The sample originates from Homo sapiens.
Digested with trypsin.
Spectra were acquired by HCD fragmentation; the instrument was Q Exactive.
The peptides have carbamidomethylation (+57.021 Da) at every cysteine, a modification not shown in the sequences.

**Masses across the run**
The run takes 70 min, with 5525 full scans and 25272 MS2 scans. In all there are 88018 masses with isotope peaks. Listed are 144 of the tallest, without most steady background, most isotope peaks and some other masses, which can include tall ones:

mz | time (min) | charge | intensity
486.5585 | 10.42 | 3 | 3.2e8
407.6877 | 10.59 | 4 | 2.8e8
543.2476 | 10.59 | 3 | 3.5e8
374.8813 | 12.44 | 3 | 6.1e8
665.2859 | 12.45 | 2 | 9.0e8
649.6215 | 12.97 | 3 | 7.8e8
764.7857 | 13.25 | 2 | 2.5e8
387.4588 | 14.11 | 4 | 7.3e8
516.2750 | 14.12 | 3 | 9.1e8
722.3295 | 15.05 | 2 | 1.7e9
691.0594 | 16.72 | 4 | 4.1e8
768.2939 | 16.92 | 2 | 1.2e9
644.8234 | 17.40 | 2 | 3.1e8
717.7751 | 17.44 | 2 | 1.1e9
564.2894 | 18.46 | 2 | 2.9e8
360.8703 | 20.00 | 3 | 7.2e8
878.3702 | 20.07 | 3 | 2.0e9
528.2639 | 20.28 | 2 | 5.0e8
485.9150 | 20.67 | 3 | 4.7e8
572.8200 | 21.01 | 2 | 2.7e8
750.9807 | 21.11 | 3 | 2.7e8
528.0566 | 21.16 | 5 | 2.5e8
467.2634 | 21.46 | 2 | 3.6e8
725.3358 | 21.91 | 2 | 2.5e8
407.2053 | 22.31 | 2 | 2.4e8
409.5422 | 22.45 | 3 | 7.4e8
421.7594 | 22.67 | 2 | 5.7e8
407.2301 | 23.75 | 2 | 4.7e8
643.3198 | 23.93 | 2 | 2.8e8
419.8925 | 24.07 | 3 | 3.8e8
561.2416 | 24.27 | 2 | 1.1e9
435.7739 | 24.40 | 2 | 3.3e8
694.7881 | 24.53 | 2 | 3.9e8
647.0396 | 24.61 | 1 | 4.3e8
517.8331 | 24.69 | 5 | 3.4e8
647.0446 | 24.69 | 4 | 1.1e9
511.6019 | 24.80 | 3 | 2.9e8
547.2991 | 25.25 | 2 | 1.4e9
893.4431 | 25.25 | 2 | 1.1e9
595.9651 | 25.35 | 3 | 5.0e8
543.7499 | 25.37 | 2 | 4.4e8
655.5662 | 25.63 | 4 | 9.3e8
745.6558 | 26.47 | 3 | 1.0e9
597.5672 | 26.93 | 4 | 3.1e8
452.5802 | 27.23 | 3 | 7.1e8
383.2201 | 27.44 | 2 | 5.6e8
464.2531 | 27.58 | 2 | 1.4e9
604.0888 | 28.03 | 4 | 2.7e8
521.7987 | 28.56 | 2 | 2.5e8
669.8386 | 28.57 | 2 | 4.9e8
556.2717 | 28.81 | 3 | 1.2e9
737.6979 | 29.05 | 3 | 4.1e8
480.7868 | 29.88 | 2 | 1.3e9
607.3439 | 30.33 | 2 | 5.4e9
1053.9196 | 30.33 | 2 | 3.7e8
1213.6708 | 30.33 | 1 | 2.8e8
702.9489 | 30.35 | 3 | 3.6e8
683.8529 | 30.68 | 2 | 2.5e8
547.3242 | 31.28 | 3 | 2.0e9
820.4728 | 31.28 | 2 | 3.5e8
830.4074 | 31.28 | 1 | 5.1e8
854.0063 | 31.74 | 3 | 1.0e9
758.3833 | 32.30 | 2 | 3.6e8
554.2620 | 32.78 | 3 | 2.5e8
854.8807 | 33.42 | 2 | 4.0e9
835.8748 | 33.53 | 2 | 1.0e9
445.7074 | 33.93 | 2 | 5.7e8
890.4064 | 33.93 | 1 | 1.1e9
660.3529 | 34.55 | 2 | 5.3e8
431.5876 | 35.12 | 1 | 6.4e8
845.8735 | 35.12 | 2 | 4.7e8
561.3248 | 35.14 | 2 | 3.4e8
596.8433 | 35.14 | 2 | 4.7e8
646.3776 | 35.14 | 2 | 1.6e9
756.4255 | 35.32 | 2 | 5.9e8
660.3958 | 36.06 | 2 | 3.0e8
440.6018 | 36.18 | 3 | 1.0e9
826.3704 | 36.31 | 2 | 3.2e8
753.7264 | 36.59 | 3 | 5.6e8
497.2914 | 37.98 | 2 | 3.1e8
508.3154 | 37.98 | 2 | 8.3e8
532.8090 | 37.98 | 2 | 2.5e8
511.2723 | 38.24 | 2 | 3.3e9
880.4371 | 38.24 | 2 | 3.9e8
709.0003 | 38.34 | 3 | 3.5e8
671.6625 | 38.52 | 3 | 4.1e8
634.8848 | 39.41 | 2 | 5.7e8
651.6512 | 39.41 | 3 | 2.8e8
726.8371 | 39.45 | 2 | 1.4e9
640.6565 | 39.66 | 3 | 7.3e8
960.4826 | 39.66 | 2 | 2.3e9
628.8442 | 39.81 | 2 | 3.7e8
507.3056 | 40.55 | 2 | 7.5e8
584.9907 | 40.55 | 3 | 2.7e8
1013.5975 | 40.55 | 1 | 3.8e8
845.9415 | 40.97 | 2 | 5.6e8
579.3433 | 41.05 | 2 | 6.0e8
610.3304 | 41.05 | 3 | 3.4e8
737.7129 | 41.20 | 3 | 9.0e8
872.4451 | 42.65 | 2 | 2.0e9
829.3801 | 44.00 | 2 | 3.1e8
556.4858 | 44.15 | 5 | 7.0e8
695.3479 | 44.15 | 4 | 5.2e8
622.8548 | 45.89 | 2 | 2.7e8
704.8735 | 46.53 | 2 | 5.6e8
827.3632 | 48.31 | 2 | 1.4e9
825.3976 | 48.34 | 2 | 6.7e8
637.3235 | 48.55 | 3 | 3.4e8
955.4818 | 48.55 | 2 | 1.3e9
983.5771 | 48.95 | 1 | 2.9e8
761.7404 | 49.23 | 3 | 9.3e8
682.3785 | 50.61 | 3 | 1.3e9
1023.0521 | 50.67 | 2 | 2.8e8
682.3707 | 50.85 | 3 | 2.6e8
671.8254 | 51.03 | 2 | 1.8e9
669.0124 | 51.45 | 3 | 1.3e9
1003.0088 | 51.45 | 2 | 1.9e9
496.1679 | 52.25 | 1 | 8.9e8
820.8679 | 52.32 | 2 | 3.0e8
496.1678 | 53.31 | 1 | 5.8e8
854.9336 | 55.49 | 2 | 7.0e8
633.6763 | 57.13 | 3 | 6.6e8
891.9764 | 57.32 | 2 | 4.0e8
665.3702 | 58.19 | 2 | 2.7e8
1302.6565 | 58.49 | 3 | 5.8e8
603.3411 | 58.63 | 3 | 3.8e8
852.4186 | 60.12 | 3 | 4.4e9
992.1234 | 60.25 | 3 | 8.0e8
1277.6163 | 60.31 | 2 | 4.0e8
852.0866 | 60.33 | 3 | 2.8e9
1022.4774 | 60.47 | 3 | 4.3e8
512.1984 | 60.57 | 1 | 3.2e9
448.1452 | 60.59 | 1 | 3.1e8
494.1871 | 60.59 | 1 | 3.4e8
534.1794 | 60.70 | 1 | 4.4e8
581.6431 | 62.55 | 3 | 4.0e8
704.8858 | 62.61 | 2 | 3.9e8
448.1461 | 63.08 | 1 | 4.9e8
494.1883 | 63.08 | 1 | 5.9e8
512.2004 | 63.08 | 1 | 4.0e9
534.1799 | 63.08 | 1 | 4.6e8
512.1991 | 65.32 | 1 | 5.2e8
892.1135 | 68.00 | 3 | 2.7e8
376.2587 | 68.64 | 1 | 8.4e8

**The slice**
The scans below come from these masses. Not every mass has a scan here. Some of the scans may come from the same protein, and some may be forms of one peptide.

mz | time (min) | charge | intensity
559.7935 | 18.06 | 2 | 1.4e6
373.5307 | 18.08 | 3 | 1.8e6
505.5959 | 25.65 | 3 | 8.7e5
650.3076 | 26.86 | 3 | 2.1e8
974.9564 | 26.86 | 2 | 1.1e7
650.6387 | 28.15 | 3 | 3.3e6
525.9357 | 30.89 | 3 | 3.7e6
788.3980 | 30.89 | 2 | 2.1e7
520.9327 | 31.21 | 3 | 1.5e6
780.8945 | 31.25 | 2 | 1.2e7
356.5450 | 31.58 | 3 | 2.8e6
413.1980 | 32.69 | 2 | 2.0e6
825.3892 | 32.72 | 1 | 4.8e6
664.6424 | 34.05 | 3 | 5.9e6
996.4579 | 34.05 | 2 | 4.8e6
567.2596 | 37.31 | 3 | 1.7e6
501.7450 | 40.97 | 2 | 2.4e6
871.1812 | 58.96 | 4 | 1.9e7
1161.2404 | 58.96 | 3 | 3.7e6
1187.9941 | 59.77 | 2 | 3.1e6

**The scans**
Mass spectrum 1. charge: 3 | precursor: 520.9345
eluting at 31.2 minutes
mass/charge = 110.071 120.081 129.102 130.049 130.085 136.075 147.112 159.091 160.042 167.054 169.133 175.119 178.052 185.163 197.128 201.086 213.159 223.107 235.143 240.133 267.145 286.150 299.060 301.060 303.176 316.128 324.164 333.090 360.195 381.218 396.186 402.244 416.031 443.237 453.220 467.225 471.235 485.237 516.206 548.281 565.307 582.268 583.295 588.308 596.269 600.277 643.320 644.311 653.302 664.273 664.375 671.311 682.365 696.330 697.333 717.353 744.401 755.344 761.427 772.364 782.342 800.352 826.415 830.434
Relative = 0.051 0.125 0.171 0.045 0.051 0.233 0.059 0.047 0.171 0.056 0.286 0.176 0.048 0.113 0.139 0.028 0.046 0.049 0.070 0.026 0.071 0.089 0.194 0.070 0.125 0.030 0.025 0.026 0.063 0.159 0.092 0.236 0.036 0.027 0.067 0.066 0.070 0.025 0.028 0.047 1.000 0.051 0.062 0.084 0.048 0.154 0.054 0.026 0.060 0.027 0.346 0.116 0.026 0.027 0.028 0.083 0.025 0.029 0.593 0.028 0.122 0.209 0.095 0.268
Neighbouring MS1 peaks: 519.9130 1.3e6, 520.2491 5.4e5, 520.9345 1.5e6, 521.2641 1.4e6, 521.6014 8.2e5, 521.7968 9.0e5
Best hit: [Formyl]-QKWEAEPVYVQR (strong, 90%)
Protein: Zinc-alpha-2-glycoprotein (AZGP1, P25311)
Labelled peaks: 565.307: y4 | 761.427: y6 | 664.375: y5 | 169.133: int(PV-CO) | 402.244: y3 | 136.075: immonium Y | 800.352: b6 | 175.119: y1 | 381.218: y6++ | 600.277: b4 | 197.128: int(PV) | 303.176: y2 | 782.342: b6-H2O | 671.311: b5 | 286.150: y2-NH3 | 267.145: b2-H2O | 471.235: b3 | 453.220: b3-H2O | 653.302: b5-H2O | 643.320: a5 | 582.268: b4-H2O | 159.091: immonium W | 548.281: y4-NH3 | 316.128: int(WE) | 201.086: int(EA) | 772.364: a6 | 516.206: int(WEAE) | 443.237: a3 | 744.401: y6-NH3

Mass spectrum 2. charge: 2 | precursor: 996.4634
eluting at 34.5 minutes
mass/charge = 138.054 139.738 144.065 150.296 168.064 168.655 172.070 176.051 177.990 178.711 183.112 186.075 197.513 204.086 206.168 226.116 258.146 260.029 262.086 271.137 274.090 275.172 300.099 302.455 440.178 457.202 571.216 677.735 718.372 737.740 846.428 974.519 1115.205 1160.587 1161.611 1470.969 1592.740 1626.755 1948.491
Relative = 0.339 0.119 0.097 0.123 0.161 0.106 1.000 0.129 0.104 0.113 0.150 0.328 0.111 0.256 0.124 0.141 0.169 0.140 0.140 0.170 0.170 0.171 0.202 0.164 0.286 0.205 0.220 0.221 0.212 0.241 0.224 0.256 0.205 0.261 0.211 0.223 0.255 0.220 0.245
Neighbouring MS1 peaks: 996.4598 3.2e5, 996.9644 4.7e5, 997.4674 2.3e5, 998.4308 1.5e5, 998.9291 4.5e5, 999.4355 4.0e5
Best hit: [Carbamyl]-QVEGMEDWKQDSQLQK (strong, 85%)
Protein: Zinc-alpha-2-glycoprotein (AZGP1, P25311)
Labelled peaks: 172.070: b1 | 440.178: b4-NH3 | 1160.587: y9 | 974.519: y8 | 1592.740: y13 | 846.428: y7 | 571.216: b5-NH3 | 718.372: y6 | 457.202: b4 | 275.172: y2 | 271.137: b2 | 258.146: y2-NH3

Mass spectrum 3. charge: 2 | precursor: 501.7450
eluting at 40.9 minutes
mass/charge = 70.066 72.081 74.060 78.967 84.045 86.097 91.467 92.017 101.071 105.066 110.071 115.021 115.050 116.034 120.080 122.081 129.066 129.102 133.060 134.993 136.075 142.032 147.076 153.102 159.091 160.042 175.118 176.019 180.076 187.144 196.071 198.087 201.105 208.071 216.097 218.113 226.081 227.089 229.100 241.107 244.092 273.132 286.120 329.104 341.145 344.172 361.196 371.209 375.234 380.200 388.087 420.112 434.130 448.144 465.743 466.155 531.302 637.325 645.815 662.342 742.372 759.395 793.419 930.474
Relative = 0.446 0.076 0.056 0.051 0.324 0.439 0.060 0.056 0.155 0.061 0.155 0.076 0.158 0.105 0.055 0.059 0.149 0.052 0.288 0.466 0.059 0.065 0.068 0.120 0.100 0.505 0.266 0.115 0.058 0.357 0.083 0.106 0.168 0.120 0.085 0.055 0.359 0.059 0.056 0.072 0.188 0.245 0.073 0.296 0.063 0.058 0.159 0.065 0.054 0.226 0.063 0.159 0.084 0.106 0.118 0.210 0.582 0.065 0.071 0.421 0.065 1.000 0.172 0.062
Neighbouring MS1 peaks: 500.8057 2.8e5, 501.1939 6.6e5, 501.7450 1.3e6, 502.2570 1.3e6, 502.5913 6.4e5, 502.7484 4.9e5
Best hit: [Formyl]-SQPMGLWR (strong, 85%)
Protein: Zinc-alpha-2-glycoprotein (AZGP1, P25311)
Labelled peaks: 759.395: y6 | 531.302: y4 | 70.066: immonium P | 86.097: immonium L/I | 662.342: y5 | 226.081: b2-H2O | 84.045: immonium Q-NH3 | 175.118: y1 | 380.200: y6++ | 244.092: b2 | 201.105: int(PM-CO) | 361.196: y2 | 101.071: immonium Q | 116.034: b1 | 159.091: immonium W | 216.097: a2 | 286.120: int(PMG) | 742.372: y6-NH3 | 341.145: b3 | 344.172: y2-NH3 | 229.100: int(PM)

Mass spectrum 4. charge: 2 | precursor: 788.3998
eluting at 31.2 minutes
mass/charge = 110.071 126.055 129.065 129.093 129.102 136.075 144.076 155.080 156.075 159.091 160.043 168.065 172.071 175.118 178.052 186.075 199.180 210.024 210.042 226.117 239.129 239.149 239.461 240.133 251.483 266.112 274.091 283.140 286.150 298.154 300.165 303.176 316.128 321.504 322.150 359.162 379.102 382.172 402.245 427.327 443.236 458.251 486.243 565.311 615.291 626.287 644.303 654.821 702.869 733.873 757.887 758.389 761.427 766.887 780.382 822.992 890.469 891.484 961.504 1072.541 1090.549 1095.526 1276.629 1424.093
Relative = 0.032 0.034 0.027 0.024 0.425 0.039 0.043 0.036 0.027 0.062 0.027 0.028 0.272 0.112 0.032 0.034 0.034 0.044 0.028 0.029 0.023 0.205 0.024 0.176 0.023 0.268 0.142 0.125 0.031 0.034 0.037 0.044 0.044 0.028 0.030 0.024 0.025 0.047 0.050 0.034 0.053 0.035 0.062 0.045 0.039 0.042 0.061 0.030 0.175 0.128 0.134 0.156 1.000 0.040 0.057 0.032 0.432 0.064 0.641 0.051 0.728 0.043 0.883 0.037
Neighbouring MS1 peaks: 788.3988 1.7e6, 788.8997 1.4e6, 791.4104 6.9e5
Compared with scan 1, the neutral mass is about 15.00 Da heavier. The peaks in common include scan 1's y1, y2, y3, y4 and y6. Shifted by that mass: that scan's b3 to 486.243, b4 to 615.291.
Best hit: [Carbamyl]-QKWEAEPVYVQR (strong, 90%)
Protein: Zinc-alpha-2-glycoprotein (AZGP1, P25311)
Labelled peaks: 761.427: y6 | 1276.629: y10 | 1090.549: y9 | 961.504: y8 | 890.469: y7 | 172.071: b1 | 702.869: y11++ | 283.140: b2-NH3 | 175.118: y1 | 486.243: b3 | 159.091: immonium W | 1072.541: y9-H2O | 402.245: y3 | 565.311: y4 | 303.176: y2 | 316.128: int(WE) | 144.076: a1 | 136.075: immonium Y | 615.291: b4 | 300.165: b2 | 458.251: a3 | 286.150: y2-NH3

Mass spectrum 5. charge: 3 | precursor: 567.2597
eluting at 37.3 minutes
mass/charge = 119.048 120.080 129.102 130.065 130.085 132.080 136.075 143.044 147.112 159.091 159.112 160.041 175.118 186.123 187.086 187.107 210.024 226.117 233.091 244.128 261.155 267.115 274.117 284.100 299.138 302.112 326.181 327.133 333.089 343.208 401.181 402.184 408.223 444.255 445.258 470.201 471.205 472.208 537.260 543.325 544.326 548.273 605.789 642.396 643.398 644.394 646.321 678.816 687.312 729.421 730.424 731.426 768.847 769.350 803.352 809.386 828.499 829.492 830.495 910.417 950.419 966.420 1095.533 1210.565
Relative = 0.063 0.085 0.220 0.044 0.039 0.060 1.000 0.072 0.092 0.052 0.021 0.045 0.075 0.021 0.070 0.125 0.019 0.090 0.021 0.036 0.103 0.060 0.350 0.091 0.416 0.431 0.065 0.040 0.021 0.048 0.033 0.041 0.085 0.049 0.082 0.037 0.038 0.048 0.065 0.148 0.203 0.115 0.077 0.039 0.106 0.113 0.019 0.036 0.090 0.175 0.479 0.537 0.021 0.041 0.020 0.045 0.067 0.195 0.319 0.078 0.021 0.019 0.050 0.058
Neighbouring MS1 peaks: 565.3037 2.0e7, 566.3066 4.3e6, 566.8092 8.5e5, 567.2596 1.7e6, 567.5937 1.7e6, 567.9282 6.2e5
Best hit: YYYDGKD[Dehydrated]YIEFNK (strong, 85%)
Protein: Zinc-alpha-2-glycoprotein (AZGP1, P25311)
Labelled peaks: 136.075: immonium Y | 299.138: a2 | 129.102: y1-H2O | 548.273: y9++ | 261.155: y2 | 147.112: y1 | 687.312: y11++ | 120.080: immonium F | 408.223: y3 | 910.417: y7 | 605.789: y10++ | 537.260: y4 | 1210.565: y10 | 1095.533: y9 | 327.133: b2 | 130.085: y1-NH3 | 678.816: y11-NH3++ | 244.128: y2-NH3 | 768.847: y12++

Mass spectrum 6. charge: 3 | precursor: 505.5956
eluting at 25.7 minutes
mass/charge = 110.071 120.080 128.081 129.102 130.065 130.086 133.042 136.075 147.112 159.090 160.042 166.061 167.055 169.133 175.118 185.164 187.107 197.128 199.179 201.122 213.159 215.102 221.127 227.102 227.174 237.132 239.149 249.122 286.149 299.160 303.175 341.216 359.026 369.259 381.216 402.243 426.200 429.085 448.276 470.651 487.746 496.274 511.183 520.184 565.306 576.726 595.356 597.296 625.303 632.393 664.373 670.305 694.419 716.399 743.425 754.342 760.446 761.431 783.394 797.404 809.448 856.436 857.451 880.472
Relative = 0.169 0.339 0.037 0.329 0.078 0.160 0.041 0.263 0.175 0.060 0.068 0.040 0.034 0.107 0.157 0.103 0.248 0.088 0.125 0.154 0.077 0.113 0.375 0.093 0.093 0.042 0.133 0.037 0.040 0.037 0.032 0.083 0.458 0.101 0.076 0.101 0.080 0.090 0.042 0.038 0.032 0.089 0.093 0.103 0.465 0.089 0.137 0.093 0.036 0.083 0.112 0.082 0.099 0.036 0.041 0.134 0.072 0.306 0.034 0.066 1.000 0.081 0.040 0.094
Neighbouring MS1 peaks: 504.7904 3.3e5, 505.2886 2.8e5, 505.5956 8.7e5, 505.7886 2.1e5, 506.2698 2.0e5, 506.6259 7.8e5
Best hit: QKWEAE[Dehydrated]PVYVQR (weak, 45%) or QKWE[Dehydrated]AEPVYVQR (weak, 40%)
Protein: Zinc-alpha-2-glycoprotein (AZGP1, P25311)
Labelled peaks, assuming the first: 565.306: y4 | 120.080: b2-H2O++ | 761.431: y6 | 136.075: immonium Y | 175.118: y1 | 754.342: b6 | 239.149: b2-H2O | 664.373: y5 | 402.243: y3 | 426.200: b7++ | 381.216: y6++ | 159.090: immonium W | 286.149: y2-NH3 | 625.303: b5-H2O | 303.175: y2

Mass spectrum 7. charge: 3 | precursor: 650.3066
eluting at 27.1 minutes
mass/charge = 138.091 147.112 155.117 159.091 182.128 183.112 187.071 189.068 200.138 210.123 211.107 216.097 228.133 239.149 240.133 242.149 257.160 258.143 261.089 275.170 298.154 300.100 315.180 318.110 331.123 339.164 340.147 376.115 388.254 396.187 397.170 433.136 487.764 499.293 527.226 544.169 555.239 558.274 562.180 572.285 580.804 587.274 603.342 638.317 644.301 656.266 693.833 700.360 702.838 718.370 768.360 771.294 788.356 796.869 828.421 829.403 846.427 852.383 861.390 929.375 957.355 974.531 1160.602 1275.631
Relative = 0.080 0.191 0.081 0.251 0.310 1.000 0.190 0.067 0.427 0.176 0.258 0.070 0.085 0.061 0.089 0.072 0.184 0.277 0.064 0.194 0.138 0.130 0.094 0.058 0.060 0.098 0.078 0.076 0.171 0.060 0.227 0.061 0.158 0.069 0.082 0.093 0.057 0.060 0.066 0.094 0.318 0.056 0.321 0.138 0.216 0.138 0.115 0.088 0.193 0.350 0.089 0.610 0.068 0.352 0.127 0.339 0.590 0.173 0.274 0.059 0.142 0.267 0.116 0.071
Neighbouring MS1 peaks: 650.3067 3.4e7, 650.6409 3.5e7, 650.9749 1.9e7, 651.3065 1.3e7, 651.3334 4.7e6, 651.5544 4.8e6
Against scan 2, this peptide measures about 43.01 Da lighter. Recurring here: that scan's y2, y6, y7, y8 and y9.
Best hit: QVEGMEDWKQDSQLQK (very strong, 99%)
Protein: Zinc-alpha-2-glycoprotein (AZGP1, P25311)
Labelled peaks: 771.294: b7-H2O | 846.427: y7 | 200.138: a2 | 796.869: y13++ | 718.370: y6 | 829.403: y7-NH3 | 603.342: y5 | 580.804: y9++ | 258.143: y2-NH3 | 861.390: y14++ | 974.531: y8 | 211.107: b2-NH3 | 159.091: immonium W | 397.170: b4-NH3 | 644.301: parent-H2O+++ | 275.170: y2 | 702.838: y11++ | 147.112: y1 | 187.071: int(EG) | 257.160: y2-H2O | 210.123: b2-H2O | 852.383: y14-H2O++ | 388.254: y3 | 487.764: y8++ | 656.266: b6-H2O | 638.317: y10++ | 300.100: int(EGM-H2O) | 828.421: y7-H2O | 1160.602: y9 | 693.833: y11-H2O++ | 339.164: b3-H2O | 315.180: int(WK) | 572.285: y9-NH3++ | 768.360: y12++ | 700.360: y6-H2O | 228.133: b2 | 527.226: b5-H2O | 138.091: y2++ | 340.147: b3-NH3 | 376.115: int(MED) | 242.149: int(QL) | 1275.631: y10 | 216.097: int(SQ) | 788.356: y13-NH3++ | 189.068: int(GM) | 261.089: int(ME) | 433.136: int(GMED) | 396.187: b4-H2O | 331.123: int(QDS) | 318.110: int(EGM)

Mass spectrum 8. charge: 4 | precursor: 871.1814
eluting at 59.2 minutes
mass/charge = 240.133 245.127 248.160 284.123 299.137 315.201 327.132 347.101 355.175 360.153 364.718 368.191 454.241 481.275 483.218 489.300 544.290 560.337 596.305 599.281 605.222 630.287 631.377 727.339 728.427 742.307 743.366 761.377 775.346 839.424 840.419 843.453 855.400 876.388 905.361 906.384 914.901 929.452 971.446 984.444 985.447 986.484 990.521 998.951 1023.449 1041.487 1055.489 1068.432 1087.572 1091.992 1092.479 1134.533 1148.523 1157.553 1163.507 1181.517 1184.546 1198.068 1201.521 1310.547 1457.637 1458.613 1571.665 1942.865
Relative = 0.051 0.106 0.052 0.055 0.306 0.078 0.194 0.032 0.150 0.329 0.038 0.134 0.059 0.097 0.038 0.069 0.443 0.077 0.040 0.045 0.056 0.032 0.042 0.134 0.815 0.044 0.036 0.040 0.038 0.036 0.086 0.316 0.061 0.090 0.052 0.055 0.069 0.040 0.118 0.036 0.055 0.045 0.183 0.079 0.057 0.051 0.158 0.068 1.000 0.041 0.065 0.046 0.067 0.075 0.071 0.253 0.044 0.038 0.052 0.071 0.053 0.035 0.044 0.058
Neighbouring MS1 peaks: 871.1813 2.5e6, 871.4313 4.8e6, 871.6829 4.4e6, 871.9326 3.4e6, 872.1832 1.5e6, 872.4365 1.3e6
Best hit: YYYDGKDYIEFNKEIPAWVPFDPAAQITK (very strong, 99%)
Protein: Zinc-alpha-2-glycoprotein (AZGP1, P25311)
Labelled peaks: 1087.572: y10 | 728.427: y7 | 544.290: y10++ | 360.153: int(PFD) | 843.453: y8 | 299.137: a2 | 1181.517: b9 | 327.132: b2 | 990.521: y9 | 1055.489: b17++ | 355.175: int(PAW) | 368.191: int(PAAQ) | 971.446: b15++ | 245.127: int(PF) | 481.275: int(PAAQI) | 560.337: y5 | 1163.507: b9-H2O | 1310.547: b10 | 914.901: b14++ | 489.300: y4 | 1068.432: b8 | 1148.523: b18++ | 454.241: int(PAWV) | 605.222: b4 | 906.384: b14-NH3++ | 284.123: int(DPA) | 248.160: y2 | 905.361: b7 | 240.133: int(PAA) | 599.281: int(PFDPAA) | 1571.665: b12 | 631.377: y6 | 1198.068: b19++ | 364.718: y7++

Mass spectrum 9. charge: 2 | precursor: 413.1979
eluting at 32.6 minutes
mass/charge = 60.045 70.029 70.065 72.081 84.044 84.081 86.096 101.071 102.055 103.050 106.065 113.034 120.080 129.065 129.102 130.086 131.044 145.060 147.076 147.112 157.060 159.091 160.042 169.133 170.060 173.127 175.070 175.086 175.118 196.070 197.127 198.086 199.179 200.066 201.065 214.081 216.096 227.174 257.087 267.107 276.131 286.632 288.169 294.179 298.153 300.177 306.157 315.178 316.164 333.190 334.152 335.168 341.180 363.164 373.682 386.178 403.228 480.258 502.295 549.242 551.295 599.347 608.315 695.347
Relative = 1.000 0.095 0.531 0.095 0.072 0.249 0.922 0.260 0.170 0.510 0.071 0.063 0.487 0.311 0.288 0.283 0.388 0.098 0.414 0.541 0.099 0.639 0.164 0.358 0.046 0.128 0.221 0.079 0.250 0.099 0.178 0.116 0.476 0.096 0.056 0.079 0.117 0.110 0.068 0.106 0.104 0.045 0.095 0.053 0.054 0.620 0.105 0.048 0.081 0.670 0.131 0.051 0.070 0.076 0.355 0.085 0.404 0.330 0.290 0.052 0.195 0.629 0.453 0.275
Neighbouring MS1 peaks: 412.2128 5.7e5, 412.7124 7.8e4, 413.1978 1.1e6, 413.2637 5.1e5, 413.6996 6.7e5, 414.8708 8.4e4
Best hit: [Carbamyl]-SSGAFWK (strong, 90%)
Protein: Zinc-alpha-2-glycoprotein (AZGP1, P25311)
Labelled peaks: 60.045: immonium S | 333.190: y2 | 159.091: immonium W | 147.112: y1 | 103.050: a1 | 120.080: immonium F | 608.315: y5 | 131.044: b1 | 480.258: y3 | 129.102: y1-H2O | 130.086: y1-NH3 | 695.347: y6 | 84.081: immonium K-NH3 | 551.295: y4 | 216.096: int(SGA) | 198.086: int(SGA-H2O) | 276.131: int(GAF) | 200.066: b2-H2O | 316.164: y2-NH3 | 363.164: int(SGAF) | 257.087: b3-H2O | 315.178: y2-H2O

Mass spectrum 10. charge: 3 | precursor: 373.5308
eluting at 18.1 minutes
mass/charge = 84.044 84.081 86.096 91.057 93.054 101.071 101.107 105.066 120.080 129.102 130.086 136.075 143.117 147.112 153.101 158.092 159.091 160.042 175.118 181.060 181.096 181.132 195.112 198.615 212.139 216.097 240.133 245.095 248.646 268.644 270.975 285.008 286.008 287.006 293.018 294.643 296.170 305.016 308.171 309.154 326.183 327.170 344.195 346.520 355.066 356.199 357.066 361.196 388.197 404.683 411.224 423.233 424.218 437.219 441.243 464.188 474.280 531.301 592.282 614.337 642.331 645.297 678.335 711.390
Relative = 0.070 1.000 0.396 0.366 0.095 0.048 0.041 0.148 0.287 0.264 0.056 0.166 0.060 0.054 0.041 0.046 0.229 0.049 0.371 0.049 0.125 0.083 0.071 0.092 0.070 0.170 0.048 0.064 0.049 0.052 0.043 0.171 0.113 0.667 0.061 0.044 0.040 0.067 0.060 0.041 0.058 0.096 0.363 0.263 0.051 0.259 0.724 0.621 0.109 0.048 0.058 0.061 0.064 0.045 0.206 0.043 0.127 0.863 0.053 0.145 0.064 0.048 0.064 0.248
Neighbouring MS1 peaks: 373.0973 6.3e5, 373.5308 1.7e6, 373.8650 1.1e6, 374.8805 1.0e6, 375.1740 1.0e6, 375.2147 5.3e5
Against scan 3, the neutral mass is about 116.10 Da heavier. Recurring here: scan 3's y1, y2 and y4.
Best hit: KSQPM[Oxidation]GLWR (very strong, 99%)
Protein: Zinc-alpha-2-glycoprotein (AZGP1, P25311)
Labelled peaks: 84.081: immonium K-NH3 | 531.301: y4 | 361.196: y2 | 86.096: immonium L/I | 175.118: y1 | 344.195: b3 | 356.199: y6-CH4SO++ | 711.390: y6-CH4SO | 159.091: immonium W | 441.243: b4 | 614.337: y5-CH4SO | 474.280: y3 | 388.197: y6++ | 84.044: immonium Q-NH3 | 678.335: y5 | 424.218: b4-NH3 | 423.233: b4-H2O | 326.183: b3-H2O | 645.297: b6 | 101.071: immonium Q | 158.092: y1-NH3 | 294.643: b5++ | 101.107: a1

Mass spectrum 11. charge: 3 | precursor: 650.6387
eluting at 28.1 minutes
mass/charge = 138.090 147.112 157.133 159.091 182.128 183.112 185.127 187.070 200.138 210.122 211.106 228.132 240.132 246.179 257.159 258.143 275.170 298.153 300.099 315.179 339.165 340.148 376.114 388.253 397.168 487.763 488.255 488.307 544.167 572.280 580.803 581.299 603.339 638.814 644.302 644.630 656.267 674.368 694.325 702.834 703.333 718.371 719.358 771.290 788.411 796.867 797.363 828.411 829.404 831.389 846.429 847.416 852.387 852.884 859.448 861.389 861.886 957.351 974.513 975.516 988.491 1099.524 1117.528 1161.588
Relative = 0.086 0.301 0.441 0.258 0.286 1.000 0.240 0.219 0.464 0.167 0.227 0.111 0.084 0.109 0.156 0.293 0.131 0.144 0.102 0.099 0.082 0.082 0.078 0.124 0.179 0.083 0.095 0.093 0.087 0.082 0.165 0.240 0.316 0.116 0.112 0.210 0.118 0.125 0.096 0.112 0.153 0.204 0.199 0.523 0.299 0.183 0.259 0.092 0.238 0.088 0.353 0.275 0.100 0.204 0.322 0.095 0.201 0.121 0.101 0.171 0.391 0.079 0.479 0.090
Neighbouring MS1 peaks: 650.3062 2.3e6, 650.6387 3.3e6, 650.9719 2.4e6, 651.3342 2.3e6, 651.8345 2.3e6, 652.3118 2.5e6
Compared with scan 7, this peptide measures about 1.00 Da heavier. Shared peaks include scan 7's b2, y1, y2, y2++, y3, y5 and y6. Moved by the same mass, divided by the ion's charge: that scan's y7 to 847.416, y8 to 975.516, y8++ to 488.255, y9 to 1161.588, y9++ to 581.299.
Best hit: QVEGMEDWKQ[Deamidated]DSQLQK (moderate, 65%) or QVEGMEDWKQDSQLQK via the M+1 peak (very weak, 10%)
Protein: Zinc-alpha-2-glycoprotein (AZGP1, P25311), if the peptide is right
Labelled peaks, assuming the first: 771.290: b7-H2O | 200.138: a2 | 603.339: y5 | 147.112: y1 | 258.143: y2-NH3 | 847.416: y7 | 797.363: y13++ | 159.091: immonium W | 581.299: y9++ | 829.404: y7-H2O | 211.106: b2-NH3 | 187.070: int(EG) | 644.630: parent-H2O+++ | 852.884: y14-H2O++ | 718.371: y6 | 861.886: y14++ | 397.168: b4-NH3 | 975.516: y8 | 210.122: b2-H2O | 257.159: y2-H2O | 703.333: y11++ | 275.170: y2 | 388.253: y3 | 656.267: b6-H2O | 638.814: y10++ | 228.132: b2 | 315.179: int(WK) | 694.325: y11-H2O++ | 488.255: y8++ | 1161.588: y9 | 138.090: y2++ | 340.148: b3-NH3 | 339.165: b3-H2O | 376.114: int(MED)

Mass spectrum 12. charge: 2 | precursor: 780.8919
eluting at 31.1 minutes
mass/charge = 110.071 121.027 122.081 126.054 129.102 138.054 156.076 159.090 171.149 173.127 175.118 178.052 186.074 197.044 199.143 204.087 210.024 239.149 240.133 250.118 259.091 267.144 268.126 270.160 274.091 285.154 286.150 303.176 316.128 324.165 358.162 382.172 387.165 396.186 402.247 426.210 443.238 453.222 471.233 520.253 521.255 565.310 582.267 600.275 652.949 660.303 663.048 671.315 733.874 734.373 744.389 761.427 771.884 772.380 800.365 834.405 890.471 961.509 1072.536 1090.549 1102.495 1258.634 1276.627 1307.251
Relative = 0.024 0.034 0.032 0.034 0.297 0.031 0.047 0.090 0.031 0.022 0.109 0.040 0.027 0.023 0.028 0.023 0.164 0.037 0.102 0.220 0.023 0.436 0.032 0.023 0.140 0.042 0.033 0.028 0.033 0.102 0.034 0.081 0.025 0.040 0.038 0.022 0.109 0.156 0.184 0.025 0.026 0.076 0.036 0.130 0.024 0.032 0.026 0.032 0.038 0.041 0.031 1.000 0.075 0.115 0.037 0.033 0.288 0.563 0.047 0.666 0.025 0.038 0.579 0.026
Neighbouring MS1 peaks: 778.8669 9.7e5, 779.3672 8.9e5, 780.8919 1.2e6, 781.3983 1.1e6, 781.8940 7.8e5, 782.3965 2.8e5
Same neutral mass as scan 1, at another charge and at about the same time. Shared peaks include scan 1's b4, b5, b6, y1, y2, y3, y4 and y6.
Best hit: [Formyl]-QKWEAEPVYVQR (strong, 85%) or QK[Formyl]WEAEPVYVQR (very weak, 5%)
Protein: Zinc-alpha-2-glycoprotein (AZGP1, P25311)
Labelled peaks, assuming the first: 761.427: y6 | 1090.549: y9 | 1276.627: y10 | 961.509: y8 | 267.144: b2-H2O | 890.471: y7 | 471.233: b3 | 453.222: b3-H2O | 600.275: b4 | 772.380: parent-NH3++ | 175.118: y1 | 443.238: a3 | 159.090: immonium W | 565.310: y4 | 771.884: parent-H2O++ | 1072.536: y9-H2O | 285.154: b2 | 402.247: y3 | 800.365: b6 | 582.267: b4-H2O | 286.150: y2-NH3 | 316.128: int(WE) | 671.315: b5 | 268.126: b2-NH3 | 303.176: y2 | 387.165: int(WEA)

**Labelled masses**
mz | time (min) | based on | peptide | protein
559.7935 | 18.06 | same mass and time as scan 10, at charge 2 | KSQPM[Oxidation]GLWR | AZGP1
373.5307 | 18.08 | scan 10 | KSQPM[Oxidation]GLWR | AZGP1
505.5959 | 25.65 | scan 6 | QKWEAE[Dehydrated]PVYVQR (site uncertain) | AZGP1
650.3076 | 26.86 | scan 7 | QVEGMEDWKQDSQLQK | AZGP1
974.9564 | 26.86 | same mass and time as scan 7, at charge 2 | QVEGMEDWKQDSQLQK | AZGP1
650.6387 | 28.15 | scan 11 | QVEGMEDWKQ[Deamidated]DSQLQK (uncertain) | AZGP1, if the peptide is right
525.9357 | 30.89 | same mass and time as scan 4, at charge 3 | [Carbamyl]-QKWEAEPVYVQR | AZGP1
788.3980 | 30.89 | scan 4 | [Carbamyl]-QKWEAEPVYVQR | AZGP1
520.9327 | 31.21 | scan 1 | [Formyl]-QKWEAEPVYVQR | AZGP1
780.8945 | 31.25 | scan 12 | [Formyl]-QKWEAEPVYVQR (site uncertain) | AZGP1
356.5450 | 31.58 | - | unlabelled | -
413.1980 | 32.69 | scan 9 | [Carbamyl]-SSGAFWK | AZGP1
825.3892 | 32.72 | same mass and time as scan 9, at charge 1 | [Carbamyl]-SSGAFWK | AZGP1
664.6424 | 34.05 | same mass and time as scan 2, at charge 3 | [Carbamyl]-QVEGMEDWKQDSQLQK | AZGP1
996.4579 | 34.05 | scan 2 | [Carbamyl]-QVEGMEDWKQDSQLQK | AZGP1
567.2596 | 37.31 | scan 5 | YYYDGKD[Dehydrated]YIEFNK | AZGP1
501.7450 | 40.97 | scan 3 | [Formyl]-SQPMGLWR | AZGP1
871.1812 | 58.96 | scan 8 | YYYDGKDYIEFNKEIPAWVPFDPAAQITK | AZGP1
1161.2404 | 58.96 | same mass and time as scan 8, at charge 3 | YYYDGKDYIEFNKEIPAWVPFDPAAQITK | AZGP1
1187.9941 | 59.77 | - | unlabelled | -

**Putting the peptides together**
- Scans 1, 2, 3, 4, 5, 6, 7, 8, 9, 10 and 12: 7 peptides of Zinc-alpha-2-glycoprotein (AZGP1, P25311). These scans cover residues 67-91 and 130-177 of its 298 residues. Scan 11 may belong here too.